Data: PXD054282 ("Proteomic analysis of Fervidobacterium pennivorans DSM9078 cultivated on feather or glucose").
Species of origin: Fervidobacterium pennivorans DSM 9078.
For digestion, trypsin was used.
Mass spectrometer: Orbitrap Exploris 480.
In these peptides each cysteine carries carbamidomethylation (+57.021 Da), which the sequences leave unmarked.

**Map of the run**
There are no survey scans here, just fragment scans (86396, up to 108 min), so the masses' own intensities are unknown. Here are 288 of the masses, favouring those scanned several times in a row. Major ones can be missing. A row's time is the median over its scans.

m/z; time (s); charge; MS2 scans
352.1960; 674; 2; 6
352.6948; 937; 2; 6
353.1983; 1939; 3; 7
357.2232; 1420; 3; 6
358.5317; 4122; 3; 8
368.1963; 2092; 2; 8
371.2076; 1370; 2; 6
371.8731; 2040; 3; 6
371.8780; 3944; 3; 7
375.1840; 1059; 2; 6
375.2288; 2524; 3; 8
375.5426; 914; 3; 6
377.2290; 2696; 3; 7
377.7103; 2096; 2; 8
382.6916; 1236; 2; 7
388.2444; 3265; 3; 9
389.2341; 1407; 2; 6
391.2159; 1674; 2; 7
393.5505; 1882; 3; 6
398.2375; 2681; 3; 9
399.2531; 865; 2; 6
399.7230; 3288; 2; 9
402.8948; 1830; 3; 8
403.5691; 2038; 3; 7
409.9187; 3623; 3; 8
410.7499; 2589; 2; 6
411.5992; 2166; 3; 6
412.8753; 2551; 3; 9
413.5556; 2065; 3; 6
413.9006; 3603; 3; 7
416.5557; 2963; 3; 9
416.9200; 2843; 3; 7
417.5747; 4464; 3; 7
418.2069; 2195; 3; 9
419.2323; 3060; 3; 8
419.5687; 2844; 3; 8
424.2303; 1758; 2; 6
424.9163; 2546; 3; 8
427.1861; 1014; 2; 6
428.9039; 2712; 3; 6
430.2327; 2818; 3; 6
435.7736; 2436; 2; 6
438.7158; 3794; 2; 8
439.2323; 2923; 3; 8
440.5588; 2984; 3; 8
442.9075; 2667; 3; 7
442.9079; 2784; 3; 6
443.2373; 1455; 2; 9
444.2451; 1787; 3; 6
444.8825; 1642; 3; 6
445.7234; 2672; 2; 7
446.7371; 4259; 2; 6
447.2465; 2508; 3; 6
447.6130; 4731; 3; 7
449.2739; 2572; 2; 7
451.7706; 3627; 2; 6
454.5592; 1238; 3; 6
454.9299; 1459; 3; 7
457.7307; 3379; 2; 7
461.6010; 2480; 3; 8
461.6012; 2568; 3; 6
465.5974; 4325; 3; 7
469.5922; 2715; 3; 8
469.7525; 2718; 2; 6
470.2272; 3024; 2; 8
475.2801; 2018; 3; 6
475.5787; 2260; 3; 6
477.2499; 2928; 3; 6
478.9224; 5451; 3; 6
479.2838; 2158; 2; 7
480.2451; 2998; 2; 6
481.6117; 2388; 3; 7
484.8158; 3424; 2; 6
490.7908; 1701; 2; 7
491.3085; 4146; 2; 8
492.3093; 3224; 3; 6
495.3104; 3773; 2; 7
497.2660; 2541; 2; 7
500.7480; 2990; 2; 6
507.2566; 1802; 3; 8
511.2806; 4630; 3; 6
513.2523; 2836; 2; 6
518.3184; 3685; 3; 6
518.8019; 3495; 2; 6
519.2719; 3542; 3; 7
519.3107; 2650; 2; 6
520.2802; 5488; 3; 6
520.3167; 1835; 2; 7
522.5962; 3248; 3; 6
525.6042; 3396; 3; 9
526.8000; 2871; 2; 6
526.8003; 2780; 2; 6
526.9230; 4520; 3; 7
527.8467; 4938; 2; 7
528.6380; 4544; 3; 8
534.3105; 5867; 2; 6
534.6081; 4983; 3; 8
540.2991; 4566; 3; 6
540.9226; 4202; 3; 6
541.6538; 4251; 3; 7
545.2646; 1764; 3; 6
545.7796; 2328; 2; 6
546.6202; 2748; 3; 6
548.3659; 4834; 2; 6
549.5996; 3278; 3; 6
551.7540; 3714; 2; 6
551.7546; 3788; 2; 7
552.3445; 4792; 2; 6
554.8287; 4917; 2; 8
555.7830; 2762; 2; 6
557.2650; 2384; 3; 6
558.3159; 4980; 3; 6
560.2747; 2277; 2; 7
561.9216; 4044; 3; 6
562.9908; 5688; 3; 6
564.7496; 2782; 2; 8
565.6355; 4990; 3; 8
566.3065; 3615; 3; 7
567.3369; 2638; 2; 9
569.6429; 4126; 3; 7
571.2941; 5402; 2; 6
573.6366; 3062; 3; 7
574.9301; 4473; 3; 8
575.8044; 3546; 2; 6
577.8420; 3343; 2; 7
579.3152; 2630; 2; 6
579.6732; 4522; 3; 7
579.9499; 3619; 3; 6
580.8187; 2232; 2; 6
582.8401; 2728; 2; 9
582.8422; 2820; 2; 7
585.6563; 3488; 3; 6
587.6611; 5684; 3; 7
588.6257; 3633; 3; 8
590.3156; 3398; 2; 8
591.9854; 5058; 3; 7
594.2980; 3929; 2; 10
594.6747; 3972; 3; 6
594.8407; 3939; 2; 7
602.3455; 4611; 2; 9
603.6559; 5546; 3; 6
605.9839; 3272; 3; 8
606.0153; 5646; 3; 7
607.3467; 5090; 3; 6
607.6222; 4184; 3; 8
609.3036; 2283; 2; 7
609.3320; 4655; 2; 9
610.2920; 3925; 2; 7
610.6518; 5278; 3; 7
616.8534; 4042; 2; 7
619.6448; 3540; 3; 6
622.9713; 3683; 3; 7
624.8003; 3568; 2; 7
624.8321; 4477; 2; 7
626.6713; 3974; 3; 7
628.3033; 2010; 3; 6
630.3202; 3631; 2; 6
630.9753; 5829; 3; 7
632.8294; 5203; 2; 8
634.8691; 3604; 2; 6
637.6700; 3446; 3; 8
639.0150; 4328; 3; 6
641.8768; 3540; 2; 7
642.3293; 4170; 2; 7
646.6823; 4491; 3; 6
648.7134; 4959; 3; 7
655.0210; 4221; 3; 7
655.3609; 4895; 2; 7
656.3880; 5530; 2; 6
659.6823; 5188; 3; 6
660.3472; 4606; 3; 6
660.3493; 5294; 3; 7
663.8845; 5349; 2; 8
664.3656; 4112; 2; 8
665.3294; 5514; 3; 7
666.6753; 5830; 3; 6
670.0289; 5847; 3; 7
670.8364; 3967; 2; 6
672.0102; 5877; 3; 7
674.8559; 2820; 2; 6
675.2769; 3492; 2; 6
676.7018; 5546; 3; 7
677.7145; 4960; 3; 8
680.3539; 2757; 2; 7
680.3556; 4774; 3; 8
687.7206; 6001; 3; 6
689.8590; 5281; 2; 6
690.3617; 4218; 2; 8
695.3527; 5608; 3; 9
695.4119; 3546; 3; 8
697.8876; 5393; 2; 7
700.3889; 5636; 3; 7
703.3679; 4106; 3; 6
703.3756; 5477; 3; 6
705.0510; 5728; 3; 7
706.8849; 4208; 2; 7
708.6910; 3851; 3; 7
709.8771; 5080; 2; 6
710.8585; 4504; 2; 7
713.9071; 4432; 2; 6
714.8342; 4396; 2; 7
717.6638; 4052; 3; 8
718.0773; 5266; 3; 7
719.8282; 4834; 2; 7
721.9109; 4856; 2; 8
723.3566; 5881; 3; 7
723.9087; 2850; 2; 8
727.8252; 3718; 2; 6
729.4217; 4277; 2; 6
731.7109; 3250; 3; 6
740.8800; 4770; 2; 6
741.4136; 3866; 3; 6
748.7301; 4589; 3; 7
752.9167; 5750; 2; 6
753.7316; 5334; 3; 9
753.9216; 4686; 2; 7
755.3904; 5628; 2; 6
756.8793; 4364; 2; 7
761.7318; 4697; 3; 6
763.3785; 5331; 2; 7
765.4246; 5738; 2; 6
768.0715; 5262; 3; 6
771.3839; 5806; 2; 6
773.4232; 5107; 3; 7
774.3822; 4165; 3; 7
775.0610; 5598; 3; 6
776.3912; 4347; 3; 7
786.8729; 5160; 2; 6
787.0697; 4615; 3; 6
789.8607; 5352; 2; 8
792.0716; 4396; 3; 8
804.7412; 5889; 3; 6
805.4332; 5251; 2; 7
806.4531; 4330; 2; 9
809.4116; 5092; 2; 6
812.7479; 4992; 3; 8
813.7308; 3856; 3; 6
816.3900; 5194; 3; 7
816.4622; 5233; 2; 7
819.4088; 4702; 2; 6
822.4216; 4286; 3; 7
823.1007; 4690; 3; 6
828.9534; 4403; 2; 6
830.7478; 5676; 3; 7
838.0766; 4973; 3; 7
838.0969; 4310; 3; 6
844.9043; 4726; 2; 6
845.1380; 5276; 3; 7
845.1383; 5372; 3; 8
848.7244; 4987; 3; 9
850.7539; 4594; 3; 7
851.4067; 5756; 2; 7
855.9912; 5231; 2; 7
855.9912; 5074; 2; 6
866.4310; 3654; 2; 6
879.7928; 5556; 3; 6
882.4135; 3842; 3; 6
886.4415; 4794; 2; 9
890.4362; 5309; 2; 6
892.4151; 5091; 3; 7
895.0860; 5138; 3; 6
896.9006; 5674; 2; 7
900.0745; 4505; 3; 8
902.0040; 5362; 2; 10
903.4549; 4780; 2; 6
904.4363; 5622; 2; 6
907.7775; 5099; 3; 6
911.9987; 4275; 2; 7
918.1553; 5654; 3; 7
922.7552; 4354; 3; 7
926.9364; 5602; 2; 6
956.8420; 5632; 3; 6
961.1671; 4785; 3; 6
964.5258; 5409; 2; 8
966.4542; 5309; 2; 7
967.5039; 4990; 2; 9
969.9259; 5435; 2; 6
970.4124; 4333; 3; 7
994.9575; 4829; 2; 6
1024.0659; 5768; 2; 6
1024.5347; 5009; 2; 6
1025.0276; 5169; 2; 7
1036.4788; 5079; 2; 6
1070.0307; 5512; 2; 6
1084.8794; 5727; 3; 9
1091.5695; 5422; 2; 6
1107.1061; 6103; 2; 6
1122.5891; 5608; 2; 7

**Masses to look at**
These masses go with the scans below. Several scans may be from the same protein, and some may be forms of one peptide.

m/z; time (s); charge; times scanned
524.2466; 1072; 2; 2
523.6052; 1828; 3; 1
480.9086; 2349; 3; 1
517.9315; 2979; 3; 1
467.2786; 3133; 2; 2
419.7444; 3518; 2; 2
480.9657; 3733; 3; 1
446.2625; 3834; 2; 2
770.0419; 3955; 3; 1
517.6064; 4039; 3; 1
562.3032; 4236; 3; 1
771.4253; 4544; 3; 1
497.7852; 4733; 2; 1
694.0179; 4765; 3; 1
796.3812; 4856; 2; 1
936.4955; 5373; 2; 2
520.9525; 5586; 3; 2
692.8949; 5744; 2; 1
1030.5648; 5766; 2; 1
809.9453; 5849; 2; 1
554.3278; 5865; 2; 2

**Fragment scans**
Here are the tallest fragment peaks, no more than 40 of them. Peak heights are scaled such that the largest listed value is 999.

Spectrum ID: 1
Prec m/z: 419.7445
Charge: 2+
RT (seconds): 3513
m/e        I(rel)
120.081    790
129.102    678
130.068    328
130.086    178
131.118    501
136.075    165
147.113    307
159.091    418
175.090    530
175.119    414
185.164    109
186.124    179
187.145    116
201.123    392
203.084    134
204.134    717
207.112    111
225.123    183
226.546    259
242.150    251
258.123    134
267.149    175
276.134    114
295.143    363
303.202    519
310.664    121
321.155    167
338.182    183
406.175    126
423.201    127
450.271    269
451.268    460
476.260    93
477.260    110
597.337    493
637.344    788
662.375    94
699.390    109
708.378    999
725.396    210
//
Peak labels:
708.378,y6-NH3
120.081,imm(F)
204.134,y2
129.102,y1-H2O
303.202,y3
597.337,y5
147.113,y1
450.271,y4
242.150,b2
725.396,y6
225.123,b2-NH3
186.124,y2-H2O
130.086,y1-NH3
423.201,internal QFF
Interpretation: IQFFVGK (confidence 0.99)

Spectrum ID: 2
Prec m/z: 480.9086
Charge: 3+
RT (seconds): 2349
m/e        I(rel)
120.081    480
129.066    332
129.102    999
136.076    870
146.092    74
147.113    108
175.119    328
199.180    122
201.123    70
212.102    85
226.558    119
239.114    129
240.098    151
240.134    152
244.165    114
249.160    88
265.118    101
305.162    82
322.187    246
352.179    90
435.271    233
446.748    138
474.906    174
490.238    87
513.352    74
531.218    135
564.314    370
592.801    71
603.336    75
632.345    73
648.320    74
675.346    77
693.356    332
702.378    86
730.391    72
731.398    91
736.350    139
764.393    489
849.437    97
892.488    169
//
Peak labels:
136.076,imm(Y)
764.393,y6
120.081,imm(F)
564.314,y4
693.356,y5
175.119,y1
322.187,y2
435.271,y3
474.906,prec-H2O³⁺
892.488,y7
240.098,b2-NH3
446.748,y7²⁺
531.218,b4-H2O
239.114,b2-H2O
305.162,y2-NH3
675.346,y5-H2O
648.320,y10-NH3²⁺
592.801,y9²⁺
Interpretation: QQYEKAEEIFR (confidence 0.99)

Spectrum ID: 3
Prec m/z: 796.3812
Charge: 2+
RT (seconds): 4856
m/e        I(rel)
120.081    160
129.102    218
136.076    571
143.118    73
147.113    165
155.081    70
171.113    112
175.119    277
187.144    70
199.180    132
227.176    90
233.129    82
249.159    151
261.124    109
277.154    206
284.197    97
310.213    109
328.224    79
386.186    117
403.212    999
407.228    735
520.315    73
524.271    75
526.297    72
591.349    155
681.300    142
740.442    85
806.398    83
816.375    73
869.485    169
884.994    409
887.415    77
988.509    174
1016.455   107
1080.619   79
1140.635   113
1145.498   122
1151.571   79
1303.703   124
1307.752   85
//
Peak labels:
136.076,imm(Y)
129.102,y1-H2O
147.113,y1
120.081,imm(F)
1145.498,y9
171.113,b2
1016.455,y8
284.197,b3
887.415,y7
524.271,y4
143.118,a2
816.375,y6
Interpretation: LGLYEEAYETFEK (confidence 0.99)
Probable co-eluting peptide: IITIYPNADPSFIK (2+, m/z 796.44): b2 227.176, b3 328.224, y5 591.349, y9 988.509, y10 1151.571

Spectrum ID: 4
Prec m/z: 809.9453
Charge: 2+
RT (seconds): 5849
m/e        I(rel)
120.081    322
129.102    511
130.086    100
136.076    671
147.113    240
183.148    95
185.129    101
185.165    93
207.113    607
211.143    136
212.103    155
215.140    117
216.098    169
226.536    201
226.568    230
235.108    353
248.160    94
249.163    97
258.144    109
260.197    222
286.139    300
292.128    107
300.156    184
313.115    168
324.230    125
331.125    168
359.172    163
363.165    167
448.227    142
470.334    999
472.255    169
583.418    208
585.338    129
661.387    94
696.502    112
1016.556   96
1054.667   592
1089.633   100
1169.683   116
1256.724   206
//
Peak labels:
470.334,y4
136.076,imm(Y)
207.113,a2
1054.667,y9
129.102,y1-H2O
235.108,b2
120.081,imm(F)
147.113,y1
260.197,y2
583.418,y5
1256.724,y11
472.255,internal PNFL
216.098,internal QS
313.115,internal QSD-H2O
331.125,internal QSD
363.165,b3
359.172,internal PNF
212.103,internal PN
211.143,internal LP
585.338,internal PNFLL
324.230,internal LLP
1169.683,y10
696.502,y6
292.128,internal YQ
130.086,y1-NH3
183.148,internal LP-CO
Interpretation: AYQSDPNFLLPLLK (confidence 0.99)

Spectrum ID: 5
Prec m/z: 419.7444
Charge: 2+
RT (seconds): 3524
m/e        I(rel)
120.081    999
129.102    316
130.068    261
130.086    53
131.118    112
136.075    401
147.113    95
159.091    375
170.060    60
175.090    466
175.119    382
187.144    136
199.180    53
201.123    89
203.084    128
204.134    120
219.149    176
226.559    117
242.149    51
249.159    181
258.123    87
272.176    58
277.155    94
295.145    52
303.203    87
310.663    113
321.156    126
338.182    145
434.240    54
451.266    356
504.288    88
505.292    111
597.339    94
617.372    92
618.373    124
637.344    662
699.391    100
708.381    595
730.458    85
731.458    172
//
Same precursor as scan 1 and at about the same time. Recurring here: that scan's b2, y1, y2, y3 and y5.
Peak labels:
120.081,imm(F)
129.102,y1-H2O
204.134,y2
147.113,y1
597.339,y5
303.203,y3
130.086,y1-NH3
242.149,b2
Interpretation: IQFFVGK (confidence 0.98)

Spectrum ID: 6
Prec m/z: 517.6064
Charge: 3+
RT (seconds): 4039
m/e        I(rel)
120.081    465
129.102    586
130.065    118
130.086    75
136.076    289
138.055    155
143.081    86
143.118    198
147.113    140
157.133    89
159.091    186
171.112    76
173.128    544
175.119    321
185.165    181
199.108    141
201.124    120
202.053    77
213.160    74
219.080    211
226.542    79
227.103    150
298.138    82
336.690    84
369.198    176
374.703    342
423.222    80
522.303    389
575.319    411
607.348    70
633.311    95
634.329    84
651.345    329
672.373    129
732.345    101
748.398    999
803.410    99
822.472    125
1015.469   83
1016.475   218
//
Peak labels:
748.398,y6
120.081,imm(F)
575.319,b5
522.303,y4
374.703,y6²⁺
651.345,y5
175.119,y1
136.076,imm(Y)
143.118,a2
227.103,internal EP
199.108,internal EP-CO
672.373,b6
803.410,b7
336.690,b6²⁺
298.138,internal PEA
171.112,b2
Interpretation: GIKFEPMPEAYLR (confidence 0.99)

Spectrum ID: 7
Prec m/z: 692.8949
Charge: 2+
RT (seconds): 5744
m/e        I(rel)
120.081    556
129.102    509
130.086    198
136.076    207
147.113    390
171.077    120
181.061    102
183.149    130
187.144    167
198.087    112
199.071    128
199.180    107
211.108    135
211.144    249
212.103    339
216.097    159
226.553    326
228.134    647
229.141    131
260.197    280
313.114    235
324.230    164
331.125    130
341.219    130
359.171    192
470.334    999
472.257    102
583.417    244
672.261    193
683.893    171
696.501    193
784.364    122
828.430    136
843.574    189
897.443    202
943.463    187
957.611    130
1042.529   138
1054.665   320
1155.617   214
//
Relative to scan 4, the neutral mass is about 234.10 Da lighter. Recurring here: scan 4's y1, y2, y4, y5, y6 and y9.
Peak labels:
470.334,y4
120.081,imm(F)
129.102,y1-H2O
147.113,y1
212.103,internal PN
1054.665,y9
260.197,y2
211.144,internal LP
583.417,y5
313.114,b3-H2O
897.443,b8-H2O
130.086,y1-NH3
672.261,b6-NH3
696.501,y6
359.171,internal PNF
843.574,y7
683.893,prec-H2O²⁺
324.230,internal LLP
216.097,b2
331.125,b3
183.149,internal LP-CO
957.611,y8
199.071,b2-NH3
784.364,b7-H2O
198.087,b2-H2O
472.257,internal PNFL
Interpretation: QSDPNFLLPLLK (confidence 0.99)

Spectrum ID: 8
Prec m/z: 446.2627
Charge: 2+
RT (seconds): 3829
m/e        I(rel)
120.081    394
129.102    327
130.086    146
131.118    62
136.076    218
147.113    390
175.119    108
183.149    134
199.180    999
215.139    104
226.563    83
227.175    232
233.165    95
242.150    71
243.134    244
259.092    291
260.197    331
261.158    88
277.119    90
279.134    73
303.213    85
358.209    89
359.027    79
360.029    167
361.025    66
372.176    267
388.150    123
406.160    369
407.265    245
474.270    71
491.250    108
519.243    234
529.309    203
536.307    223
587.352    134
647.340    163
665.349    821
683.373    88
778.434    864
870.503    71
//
Peak labels:
199.180,a2
778.434,y6
665.349,y5
120.081,imm(F)
147.113,y1
406.160,internal EEF
260.197,y2
129.102,y1-H2O
259.092,internal EE
372.176,internal LEE
407.265,y3
243.134,internal LE
519.243,internal LEEF
227.175,b2
536.307,y4
647.340,y5-H2O
130.086,y1-NH3
388.150,internal EEF-H2O
215.139,internal LE-CO
233.165,internal FI-CO
277.119,internal EF
261.158,internal FI
Interpretation: ILEEFIK (confidence 0.40); alternatively IIEEFIK (confidence 0.40); alternatively IIEEFLK (confidence 0.15)

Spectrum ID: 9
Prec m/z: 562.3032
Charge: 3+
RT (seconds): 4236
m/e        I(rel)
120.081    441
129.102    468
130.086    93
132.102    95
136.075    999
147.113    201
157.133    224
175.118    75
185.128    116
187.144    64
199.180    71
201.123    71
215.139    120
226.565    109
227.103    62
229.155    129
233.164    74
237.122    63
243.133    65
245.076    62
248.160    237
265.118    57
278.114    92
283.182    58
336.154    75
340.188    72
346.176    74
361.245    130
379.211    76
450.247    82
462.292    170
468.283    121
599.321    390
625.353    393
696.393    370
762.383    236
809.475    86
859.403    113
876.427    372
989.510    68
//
Peak labels:
136.075,imm(Y)
129.102,y1-H2O
625.353,y5
599.321,b5
876.427,b7
696.393,y6
248.160,y2
762.383,b6
157.133,internal LA-CO
147.113,y1
462.292,y4
361.245,y3
468.283,b4
215.139,internal TL
185.128,internal LA
859.403,b7-NH3
130.086,y1-NH3
278.114,internal YN
809.475,y7
336.154,internal AYT
340.188,y6-NH3²⁺
989.510,b8
243.133,internal EI
187.144,internal TL-CO
237.122,internal YT-CO
227.103,internal PE
265.118,internal YT
Interpretation: KPEIMYNLAYTLTK (confidence 0.99)

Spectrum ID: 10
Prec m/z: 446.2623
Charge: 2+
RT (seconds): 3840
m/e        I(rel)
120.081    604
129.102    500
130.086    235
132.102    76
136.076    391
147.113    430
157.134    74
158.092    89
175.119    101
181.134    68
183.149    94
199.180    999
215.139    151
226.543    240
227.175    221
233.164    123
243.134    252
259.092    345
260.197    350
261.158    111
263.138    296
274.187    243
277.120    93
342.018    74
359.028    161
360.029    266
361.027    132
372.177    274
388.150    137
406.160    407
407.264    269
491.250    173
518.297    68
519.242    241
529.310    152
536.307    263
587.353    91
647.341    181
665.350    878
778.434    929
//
Peak labels:
199.180,a2
778.434,y6
665.350,y5
120.081,imm(F)
129.102,y1-H2O
147.113,y1
406.160,internal EEF
260.197,y2
259.092,internal EE
372.177,internal LEE
407.264,y3
536.307,y4
243.134,internal LE
519.242,internal LEEF
130.086,y1-NH3
227.175,b2
647.341,y5-H2O
215.139,internal LE-CO
388.150,internal EEF-H2O
233.164,internal FI-CO
261.158,internal FI
277.120,internal EF
518.297,y4-H2O
Interpretation: ILEEFIK (confidence 0.40); alternatively IIEEFIK (confidence 0.40); alternatively IIEEFLK (confidence 0.15)

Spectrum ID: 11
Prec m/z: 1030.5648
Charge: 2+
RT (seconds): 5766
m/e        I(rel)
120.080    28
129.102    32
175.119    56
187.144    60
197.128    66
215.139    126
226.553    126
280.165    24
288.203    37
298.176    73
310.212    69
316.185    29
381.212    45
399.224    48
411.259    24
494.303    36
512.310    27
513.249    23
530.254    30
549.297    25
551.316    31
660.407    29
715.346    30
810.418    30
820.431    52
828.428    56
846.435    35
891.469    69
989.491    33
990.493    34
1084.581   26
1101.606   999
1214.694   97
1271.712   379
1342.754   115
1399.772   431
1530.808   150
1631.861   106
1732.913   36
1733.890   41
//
Peak labels:
1101.606,y10
1399.772,y14
1271.712,y12
1530.808,y15
215.139,b2
1342.754,y13
1631.861,y16
1214.694,y11
298.176,internal TLT-H2O
310.212,b3-H2O
891.469,y8
197.128,b2-H2O
187.144,a2
828.428,b9-H2O
175.119,y1
820.431,y7
288.203,y2
1732.913,y17
846.435,b9
551.316,y10²⁺
660.407,y6
316.185,internal TLT
512.310,b5-H2O
1084.581,y10-NH3
411.259,b4-H2O
Interpretation: ITLTTMGAGLPLACSTAILR (confidence 0.99)

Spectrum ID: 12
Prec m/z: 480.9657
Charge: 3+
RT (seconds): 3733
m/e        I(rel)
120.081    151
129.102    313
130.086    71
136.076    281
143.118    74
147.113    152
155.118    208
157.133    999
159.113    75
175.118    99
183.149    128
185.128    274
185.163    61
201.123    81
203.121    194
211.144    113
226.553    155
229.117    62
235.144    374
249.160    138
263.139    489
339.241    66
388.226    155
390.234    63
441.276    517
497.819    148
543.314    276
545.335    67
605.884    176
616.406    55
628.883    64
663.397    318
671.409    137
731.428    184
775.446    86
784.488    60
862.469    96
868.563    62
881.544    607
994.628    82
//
Peak labels:
157.133,a2
881.544,y8
441.276,y8²⁺
263.139,internal VY
235.144,internal VY-CO
129.102,y1-H2O
136.076,imm(Y)
543.314,y5
185.128,b2
147.113,y1
497.819,y9²⁺
671.409,y6
183.149,internal LP-CO
211.144,internal LP
994.628,y9
201.123,y2-NH3
159.113,y3²⁺
130.086,y1-NH3
339.241,internal PIK
628.883,y11²⁺
229.117,internal EV
784.488,y7
Interpretation: AIVYLPIKPEVAK (confidence 0.99)

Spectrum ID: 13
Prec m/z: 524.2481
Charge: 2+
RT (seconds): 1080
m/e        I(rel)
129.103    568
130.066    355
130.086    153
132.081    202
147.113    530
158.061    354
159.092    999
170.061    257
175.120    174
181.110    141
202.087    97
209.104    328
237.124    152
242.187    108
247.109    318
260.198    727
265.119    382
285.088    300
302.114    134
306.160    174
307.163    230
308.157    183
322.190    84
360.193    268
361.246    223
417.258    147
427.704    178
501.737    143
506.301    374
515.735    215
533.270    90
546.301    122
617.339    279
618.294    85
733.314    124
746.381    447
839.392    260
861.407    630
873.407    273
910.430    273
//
Peak labels: none
Interpretation: not identified

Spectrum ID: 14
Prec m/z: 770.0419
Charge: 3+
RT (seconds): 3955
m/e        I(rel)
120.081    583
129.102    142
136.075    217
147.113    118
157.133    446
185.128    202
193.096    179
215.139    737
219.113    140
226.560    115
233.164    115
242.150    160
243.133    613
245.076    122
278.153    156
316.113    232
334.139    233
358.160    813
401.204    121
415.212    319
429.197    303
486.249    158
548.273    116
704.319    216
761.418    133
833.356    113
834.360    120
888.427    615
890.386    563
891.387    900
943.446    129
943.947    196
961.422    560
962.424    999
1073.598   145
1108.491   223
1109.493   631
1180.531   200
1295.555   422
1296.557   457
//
Peak labels:
888.427,y15²⁺
157.133,a2
136.075,imm(Y)
185.128,b2
943.947,y16-NH3²⁺
242.150,b3
1073.598,y9
761.418,y6
943.446,y16-H2O²⁺
Interpretation: AIGYQPSEEEMAQIKDETLR (confidence 0.90)

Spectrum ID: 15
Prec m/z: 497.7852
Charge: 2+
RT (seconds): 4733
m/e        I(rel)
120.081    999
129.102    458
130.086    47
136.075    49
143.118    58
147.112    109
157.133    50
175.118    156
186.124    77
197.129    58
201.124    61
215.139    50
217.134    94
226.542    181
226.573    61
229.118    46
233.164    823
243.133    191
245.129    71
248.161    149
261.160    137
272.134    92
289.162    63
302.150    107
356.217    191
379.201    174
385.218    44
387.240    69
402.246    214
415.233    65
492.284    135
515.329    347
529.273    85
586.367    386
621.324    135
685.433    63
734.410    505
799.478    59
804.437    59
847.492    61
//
Peak labels:
120.081,imm(F)
233.164,a2
734.410,y6
129.102,y1-H2O
243.133,internal LE
356.217,internal ILE
379.201,y3
248.161,y2
261.160,b2
621.324,y5
492.284,y4
147.112,y1
847.492,y7
215.139,internal LE-CO
130.086,y1-NH3
Interpretation: FILEIMTK (confidence 0.99)
Probable co-eluting peptide: FKPFGINVALLNR (3+, m/z 496.96): y1 175.118, y2 289.162, y3 402.246, y4 515.329, y5 586.367, y6 685.433, y7 799.478, b7 804.437

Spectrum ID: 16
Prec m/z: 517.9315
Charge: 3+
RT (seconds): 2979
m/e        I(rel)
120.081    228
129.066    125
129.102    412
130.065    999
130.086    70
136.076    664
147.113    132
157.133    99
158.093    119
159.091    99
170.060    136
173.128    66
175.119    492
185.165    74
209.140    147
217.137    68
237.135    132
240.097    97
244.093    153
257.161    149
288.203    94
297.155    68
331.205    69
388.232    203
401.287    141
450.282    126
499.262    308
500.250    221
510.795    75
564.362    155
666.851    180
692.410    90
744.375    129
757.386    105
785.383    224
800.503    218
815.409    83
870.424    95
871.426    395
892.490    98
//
Peak labels:
136.076,imm(Y)
129.102,y1-H2O
120.081,imm(F)
147.113,y1
450.282,y3
892.490,y7
240.097,b2
692.410,y5
510.795,y8²⁺
130.086,y1-NH3
Interpretation: (-17.03)-QQYEKAEEIFRK (confidence 0.99)

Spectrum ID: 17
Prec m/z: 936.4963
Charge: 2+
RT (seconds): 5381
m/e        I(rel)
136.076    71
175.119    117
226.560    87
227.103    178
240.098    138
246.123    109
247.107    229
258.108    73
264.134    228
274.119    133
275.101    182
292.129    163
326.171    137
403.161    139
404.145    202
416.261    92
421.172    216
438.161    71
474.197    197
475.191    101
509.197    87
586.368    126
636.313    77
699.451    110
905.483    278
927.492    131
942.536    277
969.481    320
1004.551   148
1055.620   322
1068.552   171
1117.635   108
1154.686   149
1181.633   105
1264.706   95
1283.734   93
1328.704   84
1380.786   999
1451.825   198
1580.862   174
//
Peak labels:
1380.786,y12
1055.620,y9
942.536,y8
264.134,a2
421.172,b3
404.145,b3-NH3
1451.825,y13
474.197,b4-H2O
275.101,b2-NH3
227.103,internal PE
1580.862,y14
292.129,b2
1154.686,y10
403.161,b3-H2O
326.171,internal PEV
274.119,b2-H2O
927.492,prec-H2O²⁺
586.368,y5
175.119,y1
699.451,y6
1283.734,y11
416.261,y3
136.076,imm(Y)
Interpretation: QYEAPEVINELGILQR (confidence 0.99)
Probable co-eluting peptide: EQESAFLVGYIAAAM(+15.99)TR (2+, m/z 936.96): b2 258.108, y6 636.313, y9 969.481, y10 1068.552, y11 1181.633, y12 1328.704

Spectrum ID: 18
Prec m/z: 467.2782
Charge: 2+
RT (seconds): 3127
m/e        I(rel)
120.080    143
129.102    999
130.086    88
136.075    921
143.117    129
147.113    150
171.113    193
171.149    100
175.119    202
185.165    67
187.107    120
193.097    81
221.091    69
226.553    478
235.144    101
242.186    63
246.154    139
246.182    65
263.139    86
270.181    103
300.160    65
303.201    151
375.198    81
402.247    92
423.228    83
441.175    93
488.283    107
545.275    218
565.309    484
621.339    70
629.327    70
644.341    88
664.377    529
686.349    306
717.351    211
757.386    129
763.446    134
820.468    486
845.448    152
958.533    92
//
Peak labels:
136.075,imm(Y)
664.377,y5
820.468,y7
565.309,y4
175.119,y1
171.113,b2
763.446,y6
143.117,a2
270.181,b3
235.144,internal VY-CO
402.247,y3
263.139,internal VY
629.327,b6-NH3
242.186,a3
Interpretation: LGVVYNLR (confidence 0.99)

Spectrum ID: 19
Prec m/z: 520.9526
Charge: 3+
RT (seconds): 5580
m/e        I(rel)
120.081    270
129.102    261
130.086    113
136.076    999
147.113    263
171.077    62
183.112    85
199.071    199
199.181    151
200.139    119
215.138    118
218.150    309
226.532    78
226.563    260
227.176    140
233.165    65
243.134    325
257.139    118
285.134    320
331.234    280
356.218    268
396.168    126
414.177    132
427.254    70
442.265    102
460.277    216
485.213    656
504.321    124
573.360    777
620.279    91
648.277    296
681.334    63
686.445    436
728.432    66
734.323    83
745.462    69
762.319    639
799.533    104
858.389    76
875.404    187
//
Peak labels:
136.076,imm(Y)
573.360,y5
485.213,b4
762.319,b6
686.445,y6
243.134,internal LE
285.134,b2
218.150,y2
648.277,b5
331.234,y3
120.081,imm(F)
356.218,internal LLE
147.113,y1
129.102,y1-H2O
460.277,y4
875.404,b7
199.181,internal LL-CO
227.176,internal LL
414.177,b3
396.168,b3-H2O
200.139,y2-H2O
215.138,internal LE-CO
257.139,a2
130.086,y1-NH3
799.533,y7
442.265,y4-H2O
620.279,a5
734.323,a6
427.254,internal LELA
Interpretation: HFEAYNLLLELAK (confidence 0.75); alternatively HFEAYNILLELAK (confidence 0.25)

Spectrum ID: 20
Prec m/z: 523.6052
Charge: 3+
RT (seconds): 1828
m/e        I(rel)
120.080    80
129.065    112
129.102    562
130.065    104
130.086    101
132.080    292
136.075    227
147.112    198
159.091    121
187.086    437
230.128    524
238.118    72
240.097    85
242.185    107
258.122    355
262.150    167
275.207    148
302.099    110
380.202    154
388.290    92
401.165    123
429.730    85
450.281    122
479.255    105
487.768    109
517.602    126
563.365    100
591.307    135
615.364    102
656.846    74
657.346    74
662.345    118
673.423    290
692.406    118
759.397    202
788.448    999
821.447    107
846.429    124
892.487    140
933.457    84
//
Relative to scan 16, this peptide measures about 17.02 Da heavier. Shared peaks include scan 16's y1, y3, y5 and y7.
Peak labels:
129.102,y1-H2O
136.075,imm(Y)
147.112,y1
892.487,y7
517.602,prec-H2O³⁺
450.281,y3
692.406,y5
821.447,y6
130.086,y1-NH3
563.365,y4
240.097,b2-NH3
120.080,imm(F)
657.346,y10²⁺+i
656.846,y10²⁺
Interpretation: QQYEKAEEIFRK (confidence 0.99)

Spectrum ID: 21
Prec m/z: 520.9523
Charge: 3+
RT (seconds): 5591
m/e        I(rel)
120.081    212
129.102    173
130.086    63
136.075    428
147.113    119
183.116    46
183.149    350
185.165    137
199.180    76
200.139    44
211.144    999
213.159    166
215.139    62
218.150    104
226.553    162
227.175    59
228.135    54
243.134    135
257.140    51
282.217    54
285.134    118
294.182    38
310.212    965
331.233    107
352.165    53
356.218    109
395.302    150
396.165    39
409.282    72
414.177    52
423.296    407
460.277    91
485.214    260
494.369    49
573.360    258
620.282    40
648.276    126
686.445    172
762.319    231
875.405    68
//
Peak labels:
136.075,imm(Y)
485.214,b4
573.360,y5
762.319,b6
120.081,imm(F)
129.102,y1-H2O
686.445,y6
648.276,b5
147.113,y1
285.134,b2
356.218,internal LLE
331.233,y3
218.150,y2
460.277,y4
875.405,b7
130.086,y1-NH3
414.177,b3
257.140,a2
200.139,y2-H2O
620.282,a5
396.165,b3-H2O
Interpretation: HFEAYNLLLELAK (confidence 0.75); alternatively HFEAYNILLELAK (confidence 0.25)

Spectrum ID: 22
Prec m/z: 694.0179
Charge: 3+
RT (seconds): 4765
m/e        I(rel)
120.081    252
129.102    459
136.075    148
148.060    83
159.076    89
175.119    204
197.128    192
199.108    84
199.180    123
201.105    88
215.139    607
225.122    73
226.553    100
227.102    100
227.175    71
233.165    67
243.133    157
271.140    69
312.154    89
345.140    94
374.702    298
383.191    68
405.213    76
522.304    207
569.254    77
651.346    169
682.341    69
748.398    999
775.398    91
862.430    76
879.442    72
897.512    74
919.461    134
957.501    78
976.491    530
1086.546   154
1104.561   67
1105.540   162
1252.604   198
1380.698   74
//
Compared with scan 6, the neutral mass is about 529.23 Da heavier. Shared peaks include that scan's y1, y4, y5, y6 and y6²⁺. Moved by the same mass: scan 6's b5 to 1104.561 (b10 here).
Peak labels:
748.398,y6
215.139,a2
976.491,y8
374.702,y6²⁺
120.081,imm(F)
522.304,y4
175.119,y1
1252.604,y10
651.346,y5
1105.540,y9
243.133,b2
1086.546,b10-H2O
136.075,imm(Y)
919.461,y16²⁺
227.102,internal EP
345.140,internal SAEG
159.076,internal SA
312.154,b3-H2O
199.108,internal EP-CO
957.501,b9-H2O
569.254,b6-H2O
405.213,internal KFE
1380.698,y11
225.122,b2-H2O
879.442,y7
682.341,b7-H2O
383.191,b4-H2O
1104.561,b10
Interpretation: ELSAEGIKFEPMPEAYLR (confidence 0.99)

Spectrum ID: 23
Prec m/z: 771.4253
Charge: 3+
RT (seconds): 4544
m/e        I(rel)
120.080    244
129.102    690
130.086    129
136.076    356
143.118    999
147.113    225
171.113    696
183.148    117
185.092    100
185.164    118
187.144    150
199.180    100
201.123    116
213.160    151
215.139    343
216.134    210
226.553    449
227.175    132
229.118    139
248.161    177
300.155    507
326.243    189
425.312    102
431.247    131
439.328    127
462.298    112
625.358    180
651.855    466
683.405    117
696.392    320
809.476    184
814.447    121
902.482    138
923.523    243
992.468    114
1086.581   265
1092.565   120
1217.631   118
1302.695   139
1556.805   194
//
Relative to scan 9, this peptide measures about 627.37 Da heavier. Shared peaks include that scan's y1, y2, y5, y6 and y7.
Peak labels:
143.118,a2
171.113,b2
129.102,y1-H2O
300.155,b3
136.076,imm(Y)
215.139,internal TL
696.392,y6
1086.581,y9
923.523,y8
147.113,y1
216.134,internal SK
1556.805,y13
809.476,y7
625.358,y5
248.161,y2
187.144,internal TL-CO
130.086,y1-NH3
1217.631,y10
201.123,internal IS
Interpretation: GLEISKKPEIMYNLAYTLTK (confidence 0.99)

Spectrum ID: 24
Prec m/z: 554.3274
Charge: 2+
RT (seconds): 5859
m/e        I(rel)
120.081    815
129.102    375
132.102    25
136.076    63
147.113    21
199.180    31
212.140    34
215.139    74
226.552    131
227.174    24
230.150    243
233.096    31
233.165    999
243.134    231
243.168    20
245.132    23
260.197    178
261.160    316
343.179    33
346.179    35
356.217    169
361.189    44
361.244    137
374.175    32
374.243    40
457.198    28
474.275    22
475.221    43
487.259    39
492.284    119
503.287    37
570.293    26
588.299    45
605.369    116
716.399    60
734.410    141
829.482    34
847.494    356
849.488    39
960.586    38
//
Compared with scan 15, the neutral mass is about 113.08 Da heavier. The peaks in common include that scan's b2. Moved by the same mass: scan 15's y1 to 260.197 (y2 here), y2 to 361.244 (y3 here), y3 to 492.284 (y4 here), y4 to 605.369 (y5 here), y5 to 734.410 (y6 here).
Peak labels:
233.165,a2
120.081,imm(F)
847.494,y7
261.160,b2
230.150,internal TK
243.134,internal LE
260.197,y2
356.217,internal ILE
734.410,y6
361.244,y3
492.284,y4
605.369,y5
215.139,internal LE-CO
716.399,y6-H2O
361.189,internal MTK
475.221,internal EIMT
374.243,b3
487.259,internal LEIM
960.586,y8
503.287,b4
346.179,internal IMT
212.140,internal TK-H2O
829.482,y7-H2O
343.179,internal MTK-H2O
374.175,internal EIM
199.180,internal IL-CO
233.096,internal MT
132.102,y1
227.174,internal IL
245.132,internal IM
474.275,y4-H2O
243.168,y2-NH3
Interpretation: FILEIMTKI (confidence 0.99)

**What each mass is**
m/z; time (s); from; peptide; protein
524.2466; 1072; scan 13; not assigned; -
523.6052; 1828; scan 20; QQYEKAEEIFRK; Tetratricopeptide repeat protein (H9UE98)
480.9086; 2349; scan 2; QQYEKAEEIFR; Tetratricopeptide repeat protein (H9UE98)
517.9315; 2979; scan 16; (-17.03)-QQYEKAEEIFRK; Tetratricopeptide repeat protein (H9UE98)
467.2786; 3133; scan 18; LGVVYNLR; Tetratricopeptide repeat protein (H9UE98)
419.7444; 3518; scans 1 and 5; IQFFVGK; Tetratricopeptide repeat protein (H9UE98)
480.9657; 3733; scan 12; AIVYLPIKPEVAK; Tetratricopeptide repeat protein (H9UE98)
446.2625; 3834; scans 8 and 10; ILEEFIK (I or L uncertain); Tetratricopeptide repeat protein (H9UE98)
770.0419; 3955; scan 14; AIGYQPSEEEMAQIKDETLR; Tetratricopeptide repeat protein (H9UE98)
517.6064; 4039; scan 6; GIKFEPMPEAYLR; Tetratricopeptide repeat protein (H9UE98)
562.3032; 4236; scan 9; KPEIMYNLAYTLTK; Tetratricopeptide repeat protein (H9UE98)
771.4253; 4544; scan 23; GLEISKKPEIMYNLAYTLTK; Tetratricopeptide repeat protein (H9UE98)
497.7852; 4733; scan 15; FILEIMTK; Tetratricopeptide repeat protein (H9UE98)
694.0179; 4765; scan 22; ELSAEGIKFEPMPEAYLR; Tetratricopeptide repeat protein (H9UE98)
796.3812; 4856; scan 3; LGLYEEAYETFEK; Tetratricopeptide repeat protein (H9UE98)
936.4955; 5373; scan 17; QYEAPEVINELGILQR; Tetratricopeptide repeat protein (H9UE98)
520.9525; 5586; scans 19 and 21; HFEAYNLLLELAK (I or L uncertain); Tetratricopeptide repeat protein (H9UE98)
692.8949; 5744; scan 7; QSDPNFLLPLLK; Tetratricopeptide repeat protein (H9UE98)
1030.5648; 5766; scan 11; ITLTTMGAGLPLACSTAILR; Tetratricopeptide repeat protein (H9UE98)
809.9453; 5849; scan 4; AYQSDPNFLLPLLK; Tetratricopeptide repeat protein (H9UE98)
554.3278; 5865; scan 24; FILEIMTKI; Tetratricopeptide repeat protein (H9UE98)

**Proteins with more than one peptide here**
- Scans 1, 2, 3, 4, 5, 6, 7, 8, 9, 10, 11, 12, 14, 15, 16, 17, 18, 19, 20, 21, 22, 23 and 24: 19 peptides of Tetratricopeptide repeat protein (Ferpe_1788, H9UE98). These scans cover residues 6-18, 161-174, 203-260, 264-292, 294-306, 318-324, 367-373, 416-435, 498-517 and 522-530 of its 530 residues.